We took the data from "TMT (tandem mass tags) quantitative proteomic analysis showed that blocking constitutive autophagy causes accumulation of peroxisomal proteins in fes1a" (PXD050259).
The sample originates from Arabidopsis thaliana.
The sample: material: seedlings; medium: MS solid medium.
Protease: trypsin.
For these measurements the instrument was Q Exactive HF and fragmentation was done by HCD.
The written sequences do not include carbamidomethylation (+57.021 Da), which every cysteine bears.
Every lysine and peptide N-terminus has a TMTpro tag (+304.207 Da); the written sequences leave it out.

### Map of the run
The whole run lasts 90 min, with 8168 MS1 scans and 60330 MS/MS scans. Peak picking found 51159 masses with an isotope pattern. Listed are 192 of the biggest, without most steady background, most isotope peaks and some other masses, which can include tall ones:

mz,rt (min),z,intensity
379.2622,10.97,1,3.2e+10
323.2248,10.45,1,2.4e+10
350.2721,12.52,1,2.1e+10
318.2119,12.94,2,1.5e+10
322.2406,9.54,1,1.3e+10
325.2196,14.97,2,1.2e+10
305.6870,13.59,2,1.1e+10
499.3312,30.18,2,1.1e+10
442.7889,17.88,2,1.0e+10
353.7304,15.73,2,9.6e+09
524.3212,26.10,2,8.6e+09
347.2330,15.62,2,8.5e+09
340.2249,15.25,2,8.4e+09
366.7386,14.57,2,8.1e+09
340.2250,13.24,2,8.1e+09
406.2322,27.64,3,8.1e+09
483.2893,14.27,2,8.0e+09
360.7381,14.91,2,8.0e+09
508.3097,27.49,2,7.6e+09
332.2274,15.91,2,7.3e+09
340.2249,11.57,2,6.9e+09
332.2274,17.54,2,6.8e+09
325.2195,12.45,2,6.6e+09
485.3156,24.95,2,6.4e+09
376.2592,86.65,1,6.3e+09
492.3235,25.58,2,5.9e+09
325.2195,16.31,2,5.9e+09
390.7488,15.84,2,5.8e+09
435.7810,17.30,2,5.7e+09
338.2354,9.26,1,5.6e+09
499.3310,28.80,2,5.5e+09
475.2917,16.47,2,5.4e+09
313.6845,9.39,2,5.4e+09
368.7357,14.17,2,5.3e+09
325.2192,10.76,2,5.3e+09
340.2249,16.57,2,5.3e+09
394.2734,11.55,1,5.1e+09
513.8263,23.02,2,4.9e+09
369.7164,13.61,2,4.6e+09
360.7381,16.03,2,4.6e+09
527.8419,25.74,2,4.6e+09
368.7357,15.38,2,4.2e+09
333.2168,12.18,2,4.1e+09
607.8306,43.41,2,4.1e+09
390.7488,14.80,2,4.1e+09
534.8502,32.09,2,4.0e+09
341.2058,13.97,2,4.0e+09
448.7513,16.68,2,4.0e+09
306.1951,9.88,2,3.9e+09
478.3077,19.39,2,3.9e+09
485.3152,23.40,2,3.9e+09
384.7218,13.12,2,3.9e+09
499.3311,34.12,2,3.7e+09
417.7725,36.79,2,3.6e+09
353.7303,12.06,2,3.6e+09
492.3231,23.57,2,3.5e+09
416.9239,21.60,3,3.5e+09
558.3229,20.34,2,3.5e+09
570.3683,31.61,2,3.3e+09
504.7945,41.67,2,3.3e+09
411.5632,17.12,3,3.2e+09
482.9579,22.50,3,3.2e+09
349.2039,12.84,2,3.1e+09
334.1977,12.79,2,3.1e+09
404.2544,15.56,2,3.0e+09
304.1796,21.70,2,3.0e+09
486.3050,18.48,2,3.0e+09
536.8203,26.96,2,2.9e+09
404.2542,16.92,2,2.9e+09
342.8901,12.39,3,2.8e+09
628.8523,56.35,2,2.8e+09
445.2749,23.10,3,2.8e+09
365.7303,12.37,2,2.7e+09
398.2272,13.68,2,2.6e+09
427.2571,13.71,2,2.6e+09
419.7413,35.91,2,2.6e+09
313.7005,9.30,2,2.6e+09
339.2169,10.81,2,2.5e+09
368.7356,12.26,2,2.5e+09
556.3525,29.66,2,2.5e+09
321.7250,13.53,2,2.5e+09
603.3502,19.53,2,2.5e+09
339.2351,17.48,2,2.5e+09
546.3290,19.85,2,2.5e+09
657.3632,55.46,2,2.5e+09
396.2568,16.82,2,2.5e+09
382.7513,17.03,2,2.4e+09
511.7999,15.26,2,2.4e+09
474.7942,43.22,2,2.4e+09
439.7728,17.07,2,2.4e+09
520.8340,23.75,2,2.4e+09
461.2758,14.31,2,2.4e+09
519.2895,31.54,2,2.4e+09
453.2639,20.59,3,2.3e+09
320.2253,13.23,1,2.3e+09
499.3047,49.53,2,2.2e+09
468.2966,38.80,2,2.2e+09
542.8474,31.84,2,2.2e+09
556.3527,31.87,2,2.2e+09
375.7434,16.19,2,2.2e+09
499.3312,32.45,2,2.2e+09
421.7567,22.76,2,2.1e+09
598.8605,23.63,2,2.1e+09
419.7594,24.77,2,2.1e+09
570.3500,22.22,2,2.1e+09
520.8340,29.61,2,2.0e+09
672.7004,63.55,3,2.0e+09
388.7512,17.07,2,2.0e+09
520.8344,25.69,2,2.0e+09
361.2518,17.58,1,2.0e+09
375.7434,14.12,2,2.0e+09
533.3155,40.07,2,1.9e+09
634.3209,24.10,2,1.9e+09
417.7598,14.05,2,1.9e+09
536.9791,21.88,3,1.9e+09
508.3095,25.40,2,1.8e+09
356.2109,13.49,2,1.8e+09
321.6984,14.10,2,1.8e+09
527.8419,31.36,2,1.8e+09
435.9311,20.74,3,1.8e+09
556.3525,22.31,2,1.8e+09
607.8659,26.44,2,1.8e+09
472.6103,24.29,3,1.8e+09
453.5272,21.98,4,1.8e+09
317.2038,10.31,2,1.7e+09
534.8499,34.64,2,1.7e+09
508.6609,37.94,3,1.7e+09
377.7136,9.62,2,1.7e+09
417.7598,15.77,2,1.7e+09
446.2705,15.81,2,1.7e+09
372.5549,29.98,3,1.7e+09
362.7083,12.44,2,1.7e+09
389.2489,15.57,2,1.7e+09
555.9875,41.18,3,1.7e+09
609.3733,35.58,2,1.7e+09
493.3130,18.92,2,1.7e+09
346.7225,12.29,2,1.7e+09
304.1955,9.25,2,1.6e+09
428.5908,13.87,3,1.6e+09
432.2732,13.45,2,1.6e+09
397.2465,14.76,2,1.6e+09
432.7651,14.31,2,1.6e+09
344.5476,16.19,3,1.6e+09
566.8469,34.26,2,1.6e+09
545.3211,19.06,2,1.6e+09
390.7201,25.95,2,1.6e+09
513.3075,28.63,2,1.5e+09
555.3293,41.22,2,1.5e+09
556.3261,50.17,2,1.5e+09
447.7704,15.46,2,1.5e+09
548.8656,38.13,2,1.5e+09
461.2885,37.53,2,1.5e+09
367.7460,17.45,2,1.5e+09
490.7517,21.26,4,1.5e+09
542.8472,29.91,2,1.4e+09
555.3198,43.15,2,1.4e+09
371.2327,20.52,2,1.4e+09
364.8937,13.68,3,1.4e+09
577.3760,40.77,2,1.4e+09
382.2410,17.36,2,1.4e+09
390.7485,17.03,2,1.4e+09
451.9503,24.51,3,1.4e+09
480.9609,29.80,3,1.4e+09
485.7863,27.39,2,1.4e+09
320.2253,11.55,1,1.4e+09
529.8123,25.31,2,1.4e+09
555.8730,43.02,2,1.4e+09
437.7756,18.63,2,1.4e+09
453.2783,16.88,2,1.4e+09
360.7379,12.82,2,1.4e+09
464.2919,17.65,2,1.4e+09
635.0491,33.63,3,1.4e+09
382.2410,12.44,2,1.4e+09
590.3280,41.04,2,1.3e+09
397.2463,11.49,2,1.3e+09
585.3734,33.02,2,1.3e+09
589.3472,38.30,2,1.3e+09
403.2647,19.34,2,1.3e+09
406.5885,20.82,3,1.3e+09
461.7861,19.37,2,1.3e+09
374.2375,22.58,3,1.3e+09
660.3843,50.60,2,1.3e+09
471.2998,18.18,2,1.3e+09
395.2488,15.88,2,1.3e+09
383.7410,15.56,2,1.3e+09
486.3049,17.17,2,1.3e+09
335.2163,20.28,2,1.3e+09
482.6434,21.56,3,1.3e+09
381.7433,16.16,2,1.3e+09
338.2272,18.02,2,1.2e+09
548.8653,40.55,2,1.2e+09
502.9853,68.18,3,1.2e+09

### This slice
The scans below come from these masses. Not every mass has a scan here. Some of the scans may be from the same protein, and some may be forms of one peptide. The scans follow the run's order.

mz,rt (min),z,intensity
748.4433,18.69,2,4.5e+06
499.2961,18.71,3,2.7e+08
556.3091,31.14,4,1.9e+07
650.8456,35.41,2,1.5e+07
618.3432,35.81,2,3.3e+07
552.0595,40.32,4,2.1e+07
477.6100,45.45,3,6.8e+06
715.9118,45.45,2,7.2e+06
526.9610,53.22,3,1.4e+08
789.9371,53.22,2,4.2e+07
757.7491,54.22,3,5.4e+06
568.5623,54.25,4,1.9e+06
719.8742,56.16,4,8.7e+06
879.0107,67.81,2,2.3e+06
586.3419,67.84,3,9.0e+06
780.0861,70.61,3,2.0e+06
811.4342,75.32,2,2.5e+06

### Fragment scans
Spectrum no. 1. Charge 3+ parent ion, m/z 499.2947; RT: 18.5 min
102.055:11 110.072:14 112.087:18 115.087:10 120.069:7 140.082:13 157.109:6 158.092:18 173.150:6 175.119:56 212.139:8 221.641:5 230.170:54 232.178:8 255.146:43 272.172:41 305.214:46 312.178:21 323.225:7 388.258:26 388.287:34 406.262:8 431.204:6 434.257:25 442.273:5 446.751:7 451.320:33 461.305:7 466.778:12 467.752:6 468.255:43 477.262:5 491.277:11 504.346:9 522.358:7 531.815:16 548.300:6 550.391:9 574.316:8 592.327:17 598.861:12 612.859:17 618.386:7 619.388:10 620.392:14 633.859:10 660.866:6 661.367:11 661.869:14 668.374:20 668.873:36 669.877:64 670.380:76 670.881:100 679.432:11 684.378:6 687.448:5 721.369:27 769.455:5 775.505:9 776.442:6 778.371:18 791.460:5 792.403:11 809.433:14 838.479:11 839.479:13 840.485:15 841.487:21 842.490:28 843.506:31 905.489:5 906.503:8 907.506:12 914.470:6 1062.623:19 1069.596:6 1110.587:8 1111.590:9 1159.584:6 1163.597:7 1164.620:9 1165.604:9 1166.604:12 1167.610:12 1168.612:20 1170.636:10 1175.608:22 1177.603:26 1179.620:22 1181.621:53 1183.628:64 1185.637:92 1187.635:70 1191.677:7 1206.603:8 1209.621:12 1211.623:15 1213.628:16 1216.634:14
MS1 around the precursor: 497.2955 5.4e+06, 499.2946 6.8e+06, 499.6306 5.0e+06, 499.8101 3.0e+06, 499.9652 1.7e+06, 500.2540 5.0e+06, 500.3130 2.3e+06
Proposed sequence: EGTEAKPR
Estimated probability: 0.99
Marked peaks: imm. E 102.055 | imm. R-NH3 112.087 | y1-H2O+ 157.109 | y1-NH3+ 158.092 | y1+ 175.119 | y2-NH3+ 255.146 | y2+ 272.172 | whole tag 305.214 | y4++ 388.258 | a1+ 406.262 | b1+ 434.257 | b2+ 491.277 | y7++ 531.815 | b3-H2O+ 574.316 | b3+ 592.327 | b6++ 612.859 | y3-NH3+ 687.448 | b4+ 721.369 | y4+ 775.505 | b5+ 792.403 | y7+ 1062.623

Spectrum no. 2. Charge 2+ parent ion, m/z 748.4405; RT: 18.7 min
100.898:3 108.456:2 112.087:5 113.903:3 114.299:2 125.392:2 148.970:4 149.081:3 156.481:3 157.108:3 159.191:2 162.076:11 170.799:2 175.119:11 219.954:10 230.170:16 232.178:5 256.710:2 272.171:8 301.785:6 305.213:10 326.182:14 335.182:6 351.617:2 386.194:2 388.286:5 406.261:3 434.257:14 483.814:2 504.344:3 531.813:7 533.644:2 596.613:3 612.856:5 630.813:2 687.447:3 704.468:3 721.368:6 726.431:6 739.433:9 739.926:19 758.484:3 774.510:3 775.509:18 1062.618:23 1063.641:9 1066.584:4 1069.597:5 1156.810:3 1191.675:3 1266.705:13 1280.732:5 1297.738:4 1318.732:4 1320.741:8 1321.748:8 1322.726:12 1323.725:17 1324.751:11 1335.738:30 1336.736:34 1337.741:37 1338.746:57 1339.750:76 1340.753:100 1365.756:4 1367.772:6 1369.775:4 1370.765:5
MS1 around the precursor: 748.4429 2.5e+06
Same neutral mass as scan 1, at another charge and at about the same time. Recurring here: scan 1's b1+, b4+, b6++, y1+, y2+, y4+, y7+ and y7++.
Proposed sequence: EGTEAKPR
Estimated probability: 0.95
Marked peaks: imm. R-NH3 112.087 | y1-H2O+ 157.108 | y1+ 175.119 | y2+ 272.171 | whole tag 305.213 | a1+ 406.261 | b1+ 434.257 | y7++ 531.813 | b6++ 612.856 | y3-NH3+ 687.447 | y3+ 704.468 | b4+ 721.368 | prec-H2O++ 739.433 | prec-NH3++ 739.926 | y4-NH3+ 758.484 | y4+ 775.509 | y7+ 1062.618 | b7+ 1321.748

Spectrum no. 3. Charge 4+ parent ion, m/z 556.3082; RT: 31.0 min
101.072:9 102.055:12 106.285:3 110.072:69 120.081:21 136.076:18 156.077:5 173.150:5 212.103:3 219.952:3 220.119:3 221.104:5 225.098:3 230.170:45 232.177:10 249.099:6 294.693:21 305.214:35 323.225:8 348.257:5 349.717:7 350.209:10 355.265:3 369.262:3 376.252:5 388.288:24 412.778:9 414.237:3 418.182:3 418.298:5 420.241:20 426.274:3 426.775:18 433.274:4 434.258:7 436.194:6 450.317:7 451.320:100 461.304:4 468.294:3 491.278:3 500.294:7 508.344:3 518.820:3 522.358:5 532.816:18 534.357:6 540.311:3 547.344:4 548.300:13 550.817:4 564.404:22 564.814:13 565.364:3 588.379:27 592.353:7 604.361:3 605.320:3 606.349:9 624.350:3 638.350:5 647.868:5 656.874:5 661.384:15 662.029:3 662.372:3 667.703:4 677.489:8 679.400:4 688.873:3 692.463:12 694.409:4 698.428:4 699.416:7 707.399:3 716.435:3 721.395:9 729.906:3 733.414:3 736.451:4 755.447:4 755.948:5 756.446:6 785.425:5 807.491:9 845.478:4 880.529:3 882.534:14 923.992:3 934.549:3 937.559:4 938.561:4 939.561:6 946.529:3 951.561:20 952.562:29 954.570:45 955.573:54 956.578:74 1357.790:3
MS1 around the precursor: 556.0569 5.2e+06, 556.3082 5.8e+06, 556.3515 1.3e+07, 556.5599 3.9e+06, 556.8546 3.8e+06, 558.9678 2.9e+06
Proposed sequence: KDM(ox)EFTEQHK picked at isotope +1
Estimated probability: 0.99
Marked peaks: imm. Q 101.072 | imm. E 102.055 | imm. H 110.072 | imm. F 120.081 | y2++ 294.693 | whole tag 305.214 | y3-NH3++ 350.209 | b1++ 369.262 | y4-H2O++ 414.237 | b2++ 426.775 | y1+ 451.320 | b3++ 500.294 | b4++ 564.814 | y2+ 588.379 | b5++ 638.350 | b6++ 688.873 | y3-H2O+ 698.428 | y3-NH3+ 699.416 | y3+ 716.435 | y4+ 845.478 | y5+ 946.529

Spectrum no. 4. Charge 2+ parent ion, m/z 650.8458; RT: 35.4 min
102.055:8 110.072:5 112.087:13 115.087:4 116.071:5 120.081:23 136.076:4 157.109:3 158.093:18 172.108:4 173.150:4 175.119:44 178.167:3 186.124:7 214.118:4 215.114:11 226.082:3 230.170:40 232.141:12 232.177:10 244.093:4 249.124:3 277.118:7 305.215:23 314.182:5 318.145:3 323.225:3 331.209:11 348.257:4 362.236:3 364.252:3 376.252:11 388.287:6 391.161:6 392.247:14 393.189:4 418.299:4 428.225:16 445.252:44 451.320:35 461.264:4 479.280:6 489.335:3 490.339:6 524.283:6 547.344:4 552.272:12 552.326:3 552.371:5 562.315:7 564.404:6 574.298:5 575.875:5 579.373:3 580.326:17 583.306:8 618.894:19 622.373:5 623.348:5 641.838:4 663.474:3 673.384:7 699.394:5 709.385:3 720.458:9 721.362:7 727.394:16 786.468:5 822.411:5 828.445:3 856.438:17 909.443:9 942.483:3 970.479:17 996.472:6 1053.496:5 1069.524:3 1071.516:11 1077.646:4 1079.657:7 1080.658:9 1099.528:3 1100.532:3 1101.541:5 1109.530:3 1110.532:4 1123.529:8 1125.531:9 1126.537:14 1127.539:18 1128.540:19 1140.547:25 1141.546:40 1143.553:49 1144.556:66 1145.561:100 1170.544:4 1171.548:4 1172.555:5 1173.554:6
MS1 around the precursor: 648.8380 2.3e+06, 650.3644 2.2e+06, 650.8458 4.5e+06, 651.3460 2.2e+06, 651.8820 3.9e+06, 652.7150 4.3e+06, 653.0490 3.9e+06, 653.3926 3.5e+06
Proposed sequence: SSTFENVGR
Estimated probability: 0.99
Marked peaks: imm. E 102.055 | imm. R-NH3 112.087 | imm. F 120.081 | y1-H2O+ 157.109 | y1-NH3+ 158.093 | y1+ 175.119 | y2-NH3+ 215.114 | y2+ 232.141 | whole tag 305.215 | y3-NH3+ 314.182 | y3+ 331.209 | a1+ 364.252 | int(FEN) 391.161 | b1+ 392.247 | y4-NH3+ 428.225 | y4+ 445.252 | b2-H2O+ 461.264 | b2+ 479.280 | b3-H2O+ 562.315 | y5+ 574.298 | b3+ 580.326 | prec-H2O++ 641.838 | b4-H2O+ 709.385 | y6+ 721.362 | b4+ 727.394 | y7+ 822.411 | a5+ 828.445 | b5+ 856.438 | y8+ 909.443 | a6+ 942.483 | b6+ 970.479

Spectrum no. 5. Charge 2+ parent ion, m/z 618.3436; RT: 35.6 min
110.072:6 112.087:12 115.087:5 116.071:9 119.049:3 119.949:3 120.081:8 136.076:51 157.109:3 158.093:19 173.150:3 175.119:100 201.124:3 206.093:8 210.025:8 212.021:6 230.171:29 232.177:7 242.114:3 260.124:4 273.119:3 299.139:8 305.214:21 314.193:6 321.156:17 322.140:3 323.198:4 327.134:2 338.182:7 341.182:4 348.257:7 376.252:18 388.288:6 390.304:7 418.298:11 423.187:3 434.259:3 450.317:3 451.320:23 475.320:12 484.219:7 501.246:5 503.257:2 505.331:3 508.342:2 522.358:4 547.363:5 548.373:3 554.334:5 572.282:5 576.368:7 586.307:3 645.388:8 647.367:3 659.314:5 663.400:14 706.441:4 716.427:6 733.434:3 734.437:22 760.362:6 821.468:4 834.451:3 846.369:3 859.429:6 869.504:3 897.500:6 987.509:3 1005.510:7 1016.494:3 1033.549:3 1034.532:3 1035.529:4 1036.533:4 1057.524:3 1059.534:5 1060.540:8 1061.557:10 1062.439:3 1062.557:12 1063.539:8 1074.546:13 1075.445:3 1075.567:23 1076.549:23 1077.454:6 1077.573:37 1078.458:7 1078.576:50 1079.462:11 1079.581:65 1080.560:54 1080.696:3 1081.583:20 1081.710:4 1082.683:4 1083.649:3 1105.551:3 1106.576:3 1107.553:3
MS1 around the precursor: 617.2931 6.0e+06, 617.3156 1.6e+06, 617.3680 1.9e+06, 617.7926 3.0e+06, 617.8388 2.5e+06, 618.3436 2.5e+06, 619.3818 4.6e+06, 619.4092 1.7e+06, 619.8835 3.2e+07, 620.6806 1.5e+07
Proposed sequence: AVTSAYYR picked at isotope +1
Estimated probability: 0.99
Marked peaks: imm. R-NH3 112.087 | imm. Y 136.076 | y1-H2O+ 157.109 | y1-NH3+ 158.093 | y1+ 175.119 | int(TSA-H2O) 242.114 | int(TSA) 260.124 | whole tag 305.214 | y2-NH3+ 321.156 | int(SAY) 322.140 | y2+ 338.182 | a1+ 348.257 | b1+ 376.252 | int(TSAY) 423.187 | b2+ 475.320 | y3-NH3+ 484.219 | y3+ 501.246 | a3+ 548.373 | y4+ 572.282 | b3+ 576.368 | b4-H2O+ 645.388 | y5+ 659.314 | b4+ 663.400 | a5+ 706.441 | b5-H2O+ 716.427 | b5+ 734.437 | y6+ 760.362 | y7+ 859.429 | a6+ 869.504 | b6+ 897.500

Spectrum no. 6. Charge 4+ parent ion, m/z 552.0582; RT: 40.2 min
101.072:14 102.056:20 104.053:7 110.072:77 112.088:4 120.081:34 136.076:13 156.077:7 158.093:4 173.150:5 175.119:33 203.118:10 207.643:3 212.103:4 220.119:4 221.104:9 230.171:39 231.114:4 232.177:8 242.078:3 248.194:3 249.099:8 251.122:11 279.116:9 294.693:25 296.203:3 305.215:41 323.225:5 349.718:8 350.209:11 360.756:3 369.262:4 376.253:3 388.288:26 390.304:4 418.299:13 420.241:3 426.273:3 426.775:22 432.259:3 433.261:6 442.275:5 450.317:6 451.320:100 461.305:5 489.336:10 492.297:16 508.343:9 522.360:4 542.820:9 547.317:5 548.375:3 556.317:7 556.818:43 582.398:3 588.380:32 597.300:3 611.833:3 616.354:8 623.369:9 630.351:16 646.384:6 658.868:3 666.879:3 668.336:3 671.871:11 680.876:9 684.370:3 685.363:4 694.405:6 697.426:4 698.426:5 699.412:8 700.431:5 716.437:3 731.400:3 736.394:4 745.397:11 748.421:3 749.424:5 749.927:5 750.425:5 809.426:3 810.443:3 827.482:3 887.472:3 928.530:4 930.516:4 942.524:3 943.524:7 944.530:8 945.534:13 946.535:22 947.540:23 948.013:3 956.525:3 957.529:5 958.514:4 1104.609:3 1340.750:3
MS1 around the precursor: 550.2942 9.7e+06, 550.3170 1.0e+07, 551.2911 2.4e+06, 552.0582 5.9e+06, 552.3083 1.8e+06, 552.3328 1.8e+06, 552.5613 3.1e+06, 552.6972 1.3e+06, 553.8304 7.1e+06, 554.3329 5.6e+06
Proposed sequence: KDMEFTEQHK
Estimated probability: 0.99
Marked peaks: imm. Q 101.072 | imm. E 102.056 | imm. M 104.053 | imm. H 110.072 | imm. F 120.081 | y2++ 294.693 | whole tag 305.215 | y3-NH3++ 350.209 | b1++ 369.262 | b2++ 426.775 | y1+ 451.320 | b3++ 492.297 | b4++ 556.818 | y2+ 588.380 | b5++ 630.351 | y8-H2O++ 668.336 | b6-H2O++ 671.871 | b6++ 680.876 | y3-H2O+ 698.426 | y3-NH3+ 699.412 | y3+ 716.437 | b7-H2O++ 736.394 | b7++ 745.397 | b8++ 809.426 | y5+ 946.535 | y5+ isotope 947.540

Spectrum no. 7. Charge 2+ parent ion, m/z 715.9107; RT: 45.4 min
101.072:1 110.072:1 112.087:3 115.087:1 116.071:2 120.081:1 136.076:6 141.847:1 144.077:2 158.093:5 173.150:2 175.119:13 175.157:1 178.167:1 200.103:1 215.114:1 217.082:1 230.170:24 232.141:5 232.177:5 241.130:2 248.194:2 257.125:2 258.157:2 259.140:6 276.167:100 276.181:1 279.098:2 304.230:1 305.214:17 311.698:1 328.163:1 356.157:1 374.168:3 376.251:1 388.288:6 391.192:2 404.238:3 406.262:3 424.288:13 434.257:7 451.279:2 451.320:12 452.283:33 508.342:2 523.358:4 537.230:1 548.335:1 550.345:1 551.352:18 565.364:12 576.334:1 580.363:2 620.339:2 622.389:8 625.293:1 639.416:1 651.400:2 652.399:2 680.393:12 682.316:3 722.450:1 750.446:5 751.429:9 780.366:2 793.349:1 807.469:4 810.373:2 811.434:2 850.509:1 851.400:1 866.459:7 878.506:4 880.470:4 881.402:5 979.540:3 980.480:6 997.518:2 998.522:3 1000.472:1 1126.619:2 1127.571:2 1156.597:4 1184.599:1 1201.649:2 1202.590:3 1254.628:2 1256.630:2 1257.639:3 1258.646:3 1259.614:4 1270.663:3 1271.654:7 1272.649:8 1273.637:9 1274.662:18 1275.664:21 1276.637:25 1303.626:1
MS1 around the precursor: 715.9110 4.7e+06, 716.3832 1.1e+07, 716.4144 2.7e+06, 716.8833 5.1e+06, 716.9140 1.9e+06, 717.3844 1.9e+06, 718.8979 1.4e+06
Proposed sequence: FVEADNK
Estimated probability: 0.99
Marked peaks: imm. F 120.081 | whole tag 305.214 | a1+ 424.288 | y1+ 451.320 | b1+ 452.283 | a2+ 523.358 | y2-NH3+ 548.335 | b2+ 551.352 | y2+ 565.364 | a3+ 652.399 | b3+ 680.393 | b4+ 751.429 | b5+ 866.459 | y5+ 880.470 | y6+ 979.540
Apparently also in the isolation window: FVAQGAYDTR, charge 2, m/z 716.38; its peaks: y1+ 175.119 | y2+ 276.167 | y3+ 391.192 | b3+ 622.389 | y5+ 625.293 | y6+ 682.316 | b4+ 750.446 | b5+ 807.469 | y7+ 810.373 | b6+ 878.506 | y9+ 980.480 | b8+ 1156.597 | b9+ 1257.639

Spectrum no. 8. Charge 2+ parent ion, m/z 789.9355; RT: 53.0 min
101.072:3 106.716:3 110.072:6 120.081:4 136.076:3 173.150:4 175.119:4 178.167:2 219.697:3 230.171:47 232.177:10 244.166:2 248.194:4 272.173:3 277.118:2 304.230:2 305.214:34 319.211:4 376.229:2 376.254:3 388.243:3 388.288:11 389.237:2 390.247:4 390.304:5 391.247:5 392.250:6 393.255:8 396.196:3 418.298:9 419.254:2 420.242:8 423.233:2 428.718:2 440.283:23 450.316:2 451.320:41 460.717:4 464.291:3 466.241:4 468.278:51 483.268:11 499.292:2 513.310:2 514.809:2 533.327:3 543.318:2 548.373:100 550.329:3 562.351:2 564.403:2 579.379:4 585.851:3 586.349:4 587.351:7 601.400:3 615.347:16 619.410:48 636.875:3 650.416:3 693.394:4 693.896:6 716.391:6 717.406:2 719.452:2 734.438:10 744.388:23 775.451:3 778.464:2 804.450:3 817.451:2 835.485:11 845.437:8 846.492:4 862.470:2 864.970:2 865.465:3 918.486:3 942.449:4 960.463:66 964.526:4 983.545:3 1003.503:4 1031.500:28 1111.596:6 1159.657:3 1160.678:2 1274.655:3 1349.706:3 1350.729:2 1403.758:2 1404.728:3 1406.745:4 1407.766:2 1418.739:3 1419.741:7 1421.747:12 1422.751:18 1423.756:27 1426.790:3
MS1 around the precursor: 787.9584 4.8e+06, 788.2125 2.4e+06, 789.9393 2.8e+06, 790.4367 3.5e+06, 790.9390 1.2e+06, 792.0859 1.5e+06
Proposed sequence: YFETDAPK
Estimated probability: 0.99
Marked peaks: imm. F 120.081 | imm. Y 136.076 | int(FE) 277.118 | whole tag 305.214 | a1+ 440.283 | y1+ 451.320 | b1+ 468.278 | y2+ 548.373 | a2+ 587.351 | y3-H2O+ 601.400 | b2+ 615.347 | y3+ 619.410 | a3+ 716.391 | y4-NH3+ 717.406 | y4+ 734.438 | b3+ 744.388 | y5+ 835.485 | b4+ 845.437 | b5-H2O+ 942.449 | b5+ 960.463 | y6+ 964.526 | a6+ 1003.503 | b6+ 1031.500 | y7+ 1111.596

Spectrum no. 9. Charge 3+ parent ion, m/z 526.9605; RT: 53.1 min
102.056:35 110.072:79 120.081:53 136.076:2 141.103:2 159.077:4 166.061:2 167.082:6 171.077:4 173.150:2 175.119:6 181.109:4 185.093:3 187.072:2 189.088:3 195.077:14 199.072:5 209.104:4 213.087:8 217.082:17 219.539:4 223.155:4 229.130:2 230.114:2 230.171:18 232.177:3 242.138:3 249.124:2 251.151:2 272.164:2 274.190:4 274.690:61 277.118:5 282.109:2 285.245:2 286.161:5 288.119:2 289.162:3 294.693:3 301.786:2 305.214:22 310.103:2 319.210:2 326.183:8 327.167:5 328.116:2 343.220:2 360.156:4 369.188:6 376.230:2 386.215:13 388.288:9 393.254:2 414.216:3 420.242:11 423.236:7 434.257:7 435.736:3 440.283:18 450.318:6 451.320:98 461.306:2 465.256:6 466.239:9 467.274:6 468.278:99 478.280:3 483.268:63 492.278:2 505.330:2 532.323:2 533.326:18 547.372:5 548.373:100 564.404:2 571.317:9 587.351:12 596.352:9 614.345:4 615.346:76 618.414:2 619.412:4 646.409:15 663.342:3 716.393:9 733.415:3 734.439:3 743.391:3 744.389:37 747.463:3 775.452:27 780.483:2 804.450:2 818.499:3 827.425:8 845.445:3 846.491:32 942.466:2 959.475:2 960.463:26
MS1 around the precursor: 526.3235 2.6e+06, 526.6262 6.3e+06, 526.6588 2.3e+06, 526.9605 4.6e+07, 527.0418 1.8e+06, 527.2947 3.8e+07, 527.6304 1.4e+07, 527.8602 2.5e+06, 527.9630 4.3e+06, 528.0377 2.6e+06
The same neutral mass as scan 8, at another charge and at about the same time. Shared peaks include that scan's b2+, b3+, b4+, b5+, y1+, y2+, y3+ and y4+.
Proposed sequence: YFETDAPK
Estimated probability: 0.99
Marked peaks: imm. E 102.056 | imm. F 120.081 | imm. Y 136.076 | int(DA-CO) 159.077 | int(DA) 187.072 | int(TD-CO) 189.088 | int(TD-H2O) 199.072 | int(TD) 217.082 | int(FE-CO) 249.124 | y2++ 274.690 | int(FE) 277.118 | int(TDA) 288.119 | whole tag 305.214 | a1+ 440.283 | y1+ 451.320 | b1+ 468.278 | y2+ 548.373 | a2+ 587.351 | b2+ 615.346 | y3+ 619.412 | a3+ 716.393 | y4+ 734.439 | b3+ 744.389 | b4-H2O+ 827.425 | b4+ 845.445 | b5+ 960.463
Apparently also in the isolation window: DLLEAHIPPGGR, charge 3, m/z 526.97; its peaks: y1+ 175.119 | y3+ 289.162 | y4+ 386.215 | y5+ 483.268 | b2+ 533.326 | y6+ 596.352 | b3+ 646.409 | y7+ 733.415 | b4+ 775.452 | y8+ 804.450 | b5+ 846.491

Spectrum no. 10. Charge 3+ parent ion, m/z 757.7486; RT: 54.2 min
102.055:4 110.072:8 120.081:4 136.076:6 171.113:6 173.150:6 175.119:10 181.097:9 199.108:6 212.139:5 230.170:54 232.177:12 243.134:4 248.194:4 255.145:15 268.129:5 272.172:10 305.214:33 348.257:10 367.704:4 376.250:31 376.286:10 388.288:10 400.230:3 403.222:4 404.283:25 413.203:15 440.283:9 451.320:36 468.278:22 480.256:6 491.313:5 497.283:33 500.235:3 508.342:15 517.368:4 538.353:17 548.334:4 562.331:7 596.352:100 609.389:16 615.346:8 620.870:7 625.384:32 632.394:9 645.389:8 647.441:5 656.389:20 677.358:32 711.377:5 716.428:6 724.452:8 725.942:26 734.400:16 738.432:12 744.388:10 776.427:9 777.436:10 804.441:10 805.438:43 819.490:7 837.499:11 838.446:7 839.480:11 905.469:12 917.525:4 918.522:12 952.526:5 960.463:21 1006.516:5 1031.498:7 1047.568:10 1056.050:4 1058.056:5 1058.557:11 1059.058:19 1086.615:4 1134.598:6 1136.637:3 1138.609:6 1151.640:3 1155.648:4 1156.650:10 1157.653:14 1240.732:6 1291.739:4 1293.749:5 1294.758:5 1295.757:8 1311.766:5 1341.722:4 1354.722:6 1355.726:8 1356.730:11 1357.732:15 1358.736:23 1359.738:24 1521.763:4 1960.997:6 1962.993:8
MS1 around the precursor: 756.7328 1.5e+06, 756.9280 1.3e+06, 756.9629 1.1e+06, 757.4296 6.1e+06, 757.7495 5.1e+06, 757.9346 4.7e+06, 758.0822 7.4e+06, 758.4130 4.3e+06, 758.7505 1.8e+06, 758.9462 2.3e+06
Against scan 9, the neutral mass is about 692.36 Da heavier. The peaks in common include scan 9's b1+, b2+, b3+ and b5+. Moved by the same mass, divided by the ion's charge: scan 9's y2+ to 1240.732 (y9+ here), y2++ to 620.870 (y9++ here), y3+ to 1311.766 (y10+ here).
Proposed sequence: YFETDAPKDVPGAPR
Estimated probability: 0.99
Marked peaks: imm. E 102.055 | imm. F 120.081 | imm. Y 136.076 | y1+ 175.119 | y2-NH3+ 255.145 | y2+ 272.172 | whole tag 305.214 | y4+ 400.230 | a1+ 440.283 | b1+ 468.278 | y5-NH3+ 480.256 | y5+ 497.283 | y6+ 596.352 | b2+ 615.346 | y9++ 620.870 | int(PKD) 645.389 | y10++ 656.389 | y7+ 711.377 | int(DAPK) 716.428 | b3+ 744.388 | b9++ 838.446 | b5+ 960.463 | b6+ 1031.498 | y9+ 1240.732 | y10-H2O+ 1293.749 | y10-H2O+ isotope 1294.758 | y10-H2O+ 2nd isotope 1295.757 | y10+ 1311.766
Apparently also in the isolation window: AWDVETGK, charge 2, m/z 757.43; its peaks: y1+ 451.320 | y2+ 508.342 | b2+ 562.331 | y3+ 609.389 | b3+ 677.358 | y4+ 738.432 | b4+ 776.427 | y5+ 837.499 | b5+ 905.469 | y6+ 952.526 | b6+ 1006.516 | y7+ 1138.609

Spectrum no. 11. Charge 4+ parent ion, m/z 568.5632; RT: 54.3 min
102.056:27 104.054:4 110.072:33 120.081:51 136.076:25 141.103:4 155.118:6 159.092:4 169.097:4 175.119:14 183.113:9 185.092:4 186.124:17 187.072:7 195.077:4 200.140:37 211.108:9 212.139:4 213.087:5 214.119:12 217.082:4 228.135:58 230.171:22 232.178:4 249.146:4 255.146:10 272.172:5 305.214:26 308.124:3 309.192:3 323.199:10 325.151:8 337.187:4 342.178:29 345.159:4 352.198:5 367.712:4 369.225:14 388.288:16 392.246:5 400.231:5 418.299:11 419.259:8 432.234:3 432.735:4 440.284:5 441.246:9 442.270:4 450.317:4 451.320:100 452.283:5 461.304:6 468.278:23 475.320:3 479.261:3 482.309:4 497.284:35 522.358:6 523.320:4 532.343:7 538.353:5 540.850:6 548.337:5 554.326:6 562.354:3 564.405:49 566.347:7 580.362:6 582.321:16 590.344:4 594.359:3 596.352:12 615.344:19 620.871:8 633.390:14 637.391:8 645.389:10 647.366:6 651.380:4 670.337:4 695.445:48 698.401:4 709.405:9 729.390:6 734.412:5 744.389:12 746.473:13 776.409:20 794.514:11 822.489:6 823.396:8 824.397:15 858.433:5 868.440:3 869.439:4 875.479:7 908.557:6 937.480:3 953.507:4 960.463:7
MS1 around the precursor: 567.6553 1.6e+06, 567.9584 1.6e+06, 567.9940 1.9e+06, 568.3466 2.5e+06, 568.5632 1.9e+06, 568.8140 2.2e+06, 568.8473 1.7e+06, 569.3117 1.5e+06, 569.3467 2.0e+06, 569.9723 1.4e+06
Same neutral mass as scan 10, at another charge and at about the same time. Recurring here: scan 10's b3+, b5+, y1+, y2+, y4+, y5+, y6+ and y9++.
Proposed sequence: YFETDAPKDVPGAPR
Estimated probability: 0.99
Marked peaks: imm. E 102.056 | imm. F 120.081 | imm. Y 136.076 | y1+ 175.119 | y5++ 249.146 | y2-NH3+ 255.146 | y2+ 272.172 | whole tag 305.214 | y4+ 400.231 | a1+ 440.284 | b1+ 468.278 | y5+ 497.284 | y6+ 596.352 | b2+ 615.344 | y9++ 620.871 | int(PKD) 645.389 | b3+ 744.389 | b5+ 960.463

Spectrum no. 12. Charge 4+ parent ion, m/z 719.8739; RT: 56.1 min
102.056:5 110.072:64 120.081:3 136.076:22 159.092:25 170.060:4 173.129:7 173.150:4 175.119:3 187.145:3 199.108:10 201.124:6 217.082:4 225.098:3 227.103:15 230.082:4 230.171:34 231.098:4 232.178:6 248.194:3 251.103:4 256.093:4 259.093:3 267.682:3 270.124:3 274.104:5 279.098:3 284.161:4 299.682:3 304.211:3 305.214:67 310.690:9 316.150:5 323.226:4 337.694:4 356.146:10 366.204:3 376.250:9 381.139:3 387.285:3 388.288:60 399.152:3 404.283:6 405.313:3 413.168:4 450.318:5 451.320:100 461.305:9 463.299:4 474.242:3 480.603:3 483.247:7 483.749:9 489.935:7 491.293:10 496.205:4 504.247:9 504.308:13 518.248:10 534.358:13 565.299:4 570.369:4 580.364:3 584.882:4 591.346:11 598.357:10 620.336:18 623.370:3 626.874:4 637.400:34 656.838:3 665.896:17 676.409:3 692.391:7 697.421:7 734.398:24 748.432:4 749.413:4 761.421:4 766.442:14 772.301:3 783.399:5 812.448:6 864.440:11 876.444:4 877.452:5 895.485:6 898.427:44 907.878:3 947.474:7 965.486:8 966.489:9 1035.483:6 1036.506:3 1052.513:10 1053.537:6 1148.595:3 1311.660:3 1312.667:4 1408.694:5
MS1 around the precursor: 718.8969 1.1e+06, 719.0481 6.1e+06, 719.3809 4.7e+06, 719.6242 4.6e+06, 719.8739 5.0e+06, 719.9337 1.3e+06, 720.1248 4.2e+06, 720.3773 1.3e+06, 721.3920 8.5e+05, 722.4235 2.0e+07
Proposed sequence: WEYDHKPEEGTEEWK picked at isotope +1
Estimated probability: 0.99
Marked peaks: imm. E 102.056 | imm. H 110.072 | imm. Y 136.076 | imm. W 159.092 | int(PE-CO) 199.108 | int(PE) 227.103 | int(TE) 231.098 | int(YD-CO) 251.103 | int(EE) 259.093 | int(YD) 279.098 | whole tag 305.214 | y2-NH3++ 310.690 | int(PEE) 356.146 | int(PEEG) 413.168 | y1+ 451.320 | a1+ 463.299 | b6+++ 489.935 | b1+ 491.293 | b5++ 518.248 | b8+++ 565.299 | int(HK) 570.369 | b2+ 620.336 | y2+ 637.400 | b6++ 734.398 | y3-H2O+ 748.432 | y3-NH3+ 749.413 | y3+ 766.442 | b3+ 783.399 | y4+ 895.485 | b4+ 898.427 | b5+ 1035.483 | y9+ 1408.694

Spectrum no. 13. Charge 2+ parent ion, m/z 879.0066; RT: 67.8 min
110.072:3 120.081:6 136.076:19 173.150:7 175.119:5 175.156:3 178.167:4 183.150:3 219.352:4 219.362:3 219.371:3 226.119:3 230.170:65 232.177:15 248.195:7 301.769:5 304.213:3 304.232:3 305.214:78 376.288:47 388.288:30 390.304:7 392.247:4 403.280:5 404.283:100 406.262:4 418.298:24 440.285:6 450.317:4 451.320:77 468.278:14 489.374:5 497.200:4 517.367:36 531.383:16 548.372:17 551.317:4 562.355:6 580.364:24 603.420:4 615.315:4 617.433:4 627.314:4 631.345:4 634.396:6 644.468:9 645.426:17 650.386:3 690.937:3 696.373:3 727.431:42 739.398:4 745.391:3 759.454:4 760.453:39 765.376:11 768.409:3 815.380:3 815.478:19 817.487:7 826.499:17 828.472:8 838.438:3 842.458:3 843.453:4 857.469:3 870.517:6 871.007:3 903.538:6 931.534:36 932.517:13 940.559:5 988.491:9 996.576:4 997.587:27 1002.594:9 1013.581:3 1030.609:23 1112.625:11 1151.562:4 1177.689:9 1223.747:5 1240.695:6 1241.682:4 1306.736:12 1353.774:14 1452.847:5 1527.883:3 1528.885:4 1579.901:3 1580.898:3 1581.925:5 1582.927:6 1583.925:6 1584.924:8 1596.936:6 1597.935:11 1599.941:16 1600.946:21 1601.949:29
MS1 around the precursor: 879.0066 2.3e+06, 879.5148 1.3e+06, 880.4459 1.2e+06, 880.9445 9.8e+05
Proposed sequence: VLQDGNVFEK
Estimated probability: 0.99
Marked peaks: imm. F 120.081 | whole tag 305.214 | a1+ 376.288 | b1+ 404.283 | y1+ 451.320 | a2+ 489.374 | b2+ 517.367 | y2-H2O+ 562.355 | y2+ 580.364 | a3+ 617.433 | b3+ 645.426 | y3+ 727.431 | b4+ 760.453 | y4+ 826.499

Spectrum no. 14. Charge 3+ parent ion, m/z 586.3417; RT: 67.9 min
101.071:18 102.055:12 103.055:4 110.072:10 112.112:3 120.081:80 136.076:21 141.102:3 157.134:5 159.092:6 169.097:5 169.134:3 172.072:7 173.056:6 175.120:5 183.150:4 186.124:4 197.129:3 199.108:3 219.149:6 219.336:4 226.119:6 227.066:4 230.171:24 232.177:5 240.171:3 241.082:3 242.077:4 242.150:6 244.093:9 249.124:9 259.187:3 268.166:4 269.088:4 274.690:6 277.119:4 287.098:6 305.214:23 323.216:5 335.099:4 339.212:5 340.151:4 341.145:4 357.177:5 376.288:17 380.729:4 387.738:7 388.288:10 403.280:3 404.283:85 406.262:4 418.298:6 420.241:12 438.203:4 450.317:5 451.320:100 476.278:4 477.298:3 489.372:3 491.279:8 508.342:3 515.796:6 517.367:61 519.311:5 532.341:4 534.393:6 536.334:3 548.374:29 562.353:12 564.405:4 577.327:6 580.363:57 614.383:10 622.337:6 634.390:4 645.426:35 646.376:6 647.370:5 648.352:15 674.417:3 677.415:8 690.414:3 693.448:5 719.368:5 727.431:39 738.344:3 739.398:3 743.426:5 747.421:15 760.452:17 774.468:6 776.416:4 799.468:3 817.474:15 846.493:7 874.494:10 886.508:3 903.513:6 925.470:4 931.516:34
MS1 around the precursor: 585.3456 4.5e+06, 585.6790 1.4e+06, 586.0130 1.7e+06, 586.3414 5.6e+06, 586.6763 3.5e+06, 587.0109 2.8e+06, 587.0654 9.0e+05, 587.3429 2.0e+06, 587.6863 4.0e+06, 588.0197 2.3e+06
The same neutral mass as scan 13, at another charge and at about the same time. Recurring here: that scan's b1+, b2+, b3+, b4+, y1+, y2+ and y3+.
Proposed sequence: VLQDGNVFEK
Estimated probability: 0.99
Marked peaks: imm. Q 101.071 | imm. E 102.055 | imm. F 120.081 | int(GN) 172.072 | int(DG) 173.056 | int(LQ) 242.150 | int(QD) 244.093 | int(FE-CO) 249.124 | int(FE) 277.119 | int(DGN) 287.098 | whole tag 305.214 | int(LQD) 357.177 | a1+ 376.288 | b1+ 404.283 | y1+ 451.320 | a2+ 489.372 | b2+ 517.367 | y2-H2O+ 562.353 | y2+ 580.363 | b3+ 645.426 | y3+ 727.431 | b4-NH3+ 743.426 | b4+ 760.452 | b5-H2O+ 799.468 | b5+ 817.474 | b6+ 931.516

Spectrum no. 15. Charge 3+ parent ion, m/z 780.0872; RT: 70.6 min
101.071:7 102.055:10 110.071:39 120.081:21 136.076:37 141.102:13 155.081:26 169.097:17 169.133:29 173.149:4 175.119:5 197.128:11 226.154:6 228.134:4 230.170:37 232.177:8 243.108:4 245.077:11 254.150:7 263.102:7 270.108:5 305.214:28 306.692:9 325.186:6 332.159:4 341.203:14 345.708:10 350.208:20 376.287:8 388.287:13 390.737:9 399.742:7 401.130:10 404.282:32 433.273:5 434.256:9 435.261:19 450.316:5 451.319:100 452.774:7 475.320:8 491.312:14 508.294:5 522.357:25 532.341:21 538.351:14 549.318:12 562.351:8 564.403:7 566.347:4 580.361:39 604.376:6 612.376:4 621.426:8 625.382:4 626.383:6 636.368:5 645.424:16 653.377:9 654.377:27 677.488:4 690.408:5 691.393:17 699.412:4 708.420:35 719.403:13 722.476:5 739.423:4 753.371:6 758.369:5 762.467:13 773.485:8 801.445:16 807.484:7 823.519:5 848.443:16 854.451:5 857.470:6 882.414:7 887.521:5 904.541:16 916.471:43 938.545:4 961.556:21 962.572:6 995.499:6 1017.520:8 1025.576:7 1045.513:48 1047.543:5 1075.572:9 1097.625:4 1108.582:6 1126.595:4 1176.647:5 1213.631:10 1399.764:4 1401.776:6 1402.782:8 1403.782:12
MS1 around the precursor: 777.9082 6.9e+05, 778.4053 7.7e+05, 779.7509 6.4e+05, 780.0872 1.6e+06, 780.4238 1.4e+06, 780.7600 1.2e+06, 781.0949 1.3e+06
Proposed sequence: WLDELNTHSDTTVAK
Estimated probability: 0.99
Marked peaks: imm. E 102.055 | imm. H 110.071 | whole tag 305.214 | y1+ 451.319 | y2+ 522.357 | b2+ 604.376 | y3+ 621.426 | b3+ 719.403 | y4+ 722.476 | b10++ 758.369 | y5+ 823.519 | b4+ 848.443 | y6+ 938.545 | y7+ 1025.576 | b6+ 1075.572
Apparently also in the isolation window: VSYFDEPAYGPVQEK, charge 3, m/z 779.75; its peaks: b2+ 491.312 | y2+ 580.361 | b3+ 654.377 | y3+ 708.420 | b4+ 801.445 | y4+ 807.484 | y5+ 904.541 | b5+ 916.471 | y6+ 961.556 | b6+ 1045.513

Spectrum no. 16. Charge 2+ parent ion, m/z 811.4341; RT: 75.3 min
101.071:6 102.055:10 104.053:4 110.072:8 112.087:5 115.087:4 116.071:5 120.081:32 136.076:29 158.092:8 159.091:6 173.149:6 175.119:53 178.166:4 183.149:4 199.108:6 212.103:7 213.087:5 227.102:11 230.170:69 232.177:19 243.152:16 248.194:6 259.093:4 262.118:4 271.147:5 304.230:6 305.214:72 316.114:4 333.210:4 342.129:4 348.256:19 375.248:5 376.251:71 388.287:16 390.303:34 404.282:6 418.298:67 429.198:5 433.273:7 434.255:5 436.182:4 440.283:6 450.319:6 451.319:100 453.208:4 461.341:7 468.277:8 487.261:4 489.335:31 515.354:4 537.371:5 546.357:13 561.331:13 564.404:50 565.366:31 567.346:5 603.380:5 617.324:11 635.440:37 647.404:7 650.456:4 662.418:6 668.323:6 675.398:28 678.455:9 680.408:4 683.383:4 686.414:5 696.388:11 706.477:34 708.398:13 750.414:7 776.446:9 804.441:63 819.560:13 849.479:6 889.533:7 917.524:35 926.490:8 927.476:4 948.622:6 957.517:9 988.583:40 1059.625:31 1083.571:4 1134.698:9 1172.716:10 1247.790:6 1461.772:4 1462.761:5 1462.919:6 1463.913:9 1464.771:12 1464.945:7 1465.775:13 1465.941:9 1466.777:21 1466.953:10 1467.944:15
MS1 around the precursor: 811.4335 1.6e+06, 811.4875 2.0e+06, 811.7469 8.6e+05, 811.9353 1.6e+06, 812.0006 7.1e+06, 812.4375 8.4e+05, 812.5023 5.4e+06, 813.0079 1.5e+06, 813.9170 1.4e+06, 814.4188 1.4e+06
Proposed sequence: YVEFNLVYDR
Estimated probability: 0.45
Lower-ranked matches: none of these 0.55
Marked peaks: imm. E 102.055 | imm. R-NH3 112.087 | imm. F 120.081 | imm. Y 136.076 | y1-NH3+ 158.092 | y1+ 175.119 | whole tag 305.214 | y3-NH3+ 436.182 | a1+ 440.283 | y3+ 453.208 | b1+ 468.277 | b2+ 567.346 | b3+ 696.388
Apparently also in the isolation window: ALGEEIAALK, charge 2, m/z 812.00; its peaks: y1+ 451.319 | b2+ 489.335 | b3+ 546.357 | y2+ 564.404 | y3+ 635.440 | b4+ 675.398 | y4+ 706.477 | b5+ 804.441 | y5+ 819.560 | b6+ 917.524

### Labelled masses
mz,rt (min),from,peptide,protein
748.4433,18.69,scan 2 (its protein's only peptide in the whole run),EGTEAKPR,RPL37B (or a close relative) (rests on one peptide)
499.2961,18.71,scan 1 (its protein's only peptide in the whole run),EGTEAKPR,RPL37B (or a close relative) (rests on one peptide)
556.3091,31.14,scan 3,KDM(ox)EFTEQHK picked at isotope +1,CPX1
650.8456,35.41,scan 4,SSTFENVGR,RABA5C
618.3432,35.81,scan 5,AVTSAYYR picked at isotope +1,RABA5C (or a close relative)
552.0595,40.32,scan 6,KDMEFTEQHK,CPX1
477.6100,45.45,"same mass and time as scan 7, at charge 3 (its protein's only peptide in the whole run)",FVEADNK,At5g24840 (rests on one peptide)
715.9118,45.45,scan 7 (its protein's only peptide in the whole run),FVEADNK,At5g24840 (rests on one peptide)
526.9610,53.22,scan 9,YFETDAPK,CPX1 (or a close relative)
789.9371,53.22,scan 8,YFETDAPK,CPX1 (or a close relative)
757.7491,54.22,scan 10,YFETDAPKDVPGAPR,CPX1 (or a close relative)
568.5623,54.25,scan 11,YFETDAPKDVPGAPR,CPX1 (or a close relative)
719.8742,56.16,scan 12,WEYDHKPEEGTEEWK picked at isotope +1,CPX1
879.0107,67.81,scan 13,VLQDGNVFEK,CPX1
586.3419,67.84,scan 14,VLQDGNVFEK,CPX1
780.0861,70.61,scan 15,WLDELNTHSDTTVAK,RABA5C
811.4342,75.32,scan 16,YVEFNLVYDR (only a guess),"CPX1, if the peptide is right"

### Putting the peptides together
- Scans 3, 6, 8, 9, 10, 11, 12, 13 and 14: 5 peptides of Coproporphyrinogen-III oxidase 1, chloroplastic (CPX1, Q9LR75). These scans cover residues 125-134, 193-207, 307-316 and 360-374 of its 386 residues. 2 of the peptides could also come from a close relative. Scan 16 may belong here too.
- Scans 4, 5 and 15: 3 peptides of Ras-related protein RABA5c (RABA5C, P28187). These scans cover residues 76-83 and 97-120 of its 214 residues. 1 of the peptides could also come from a close relative.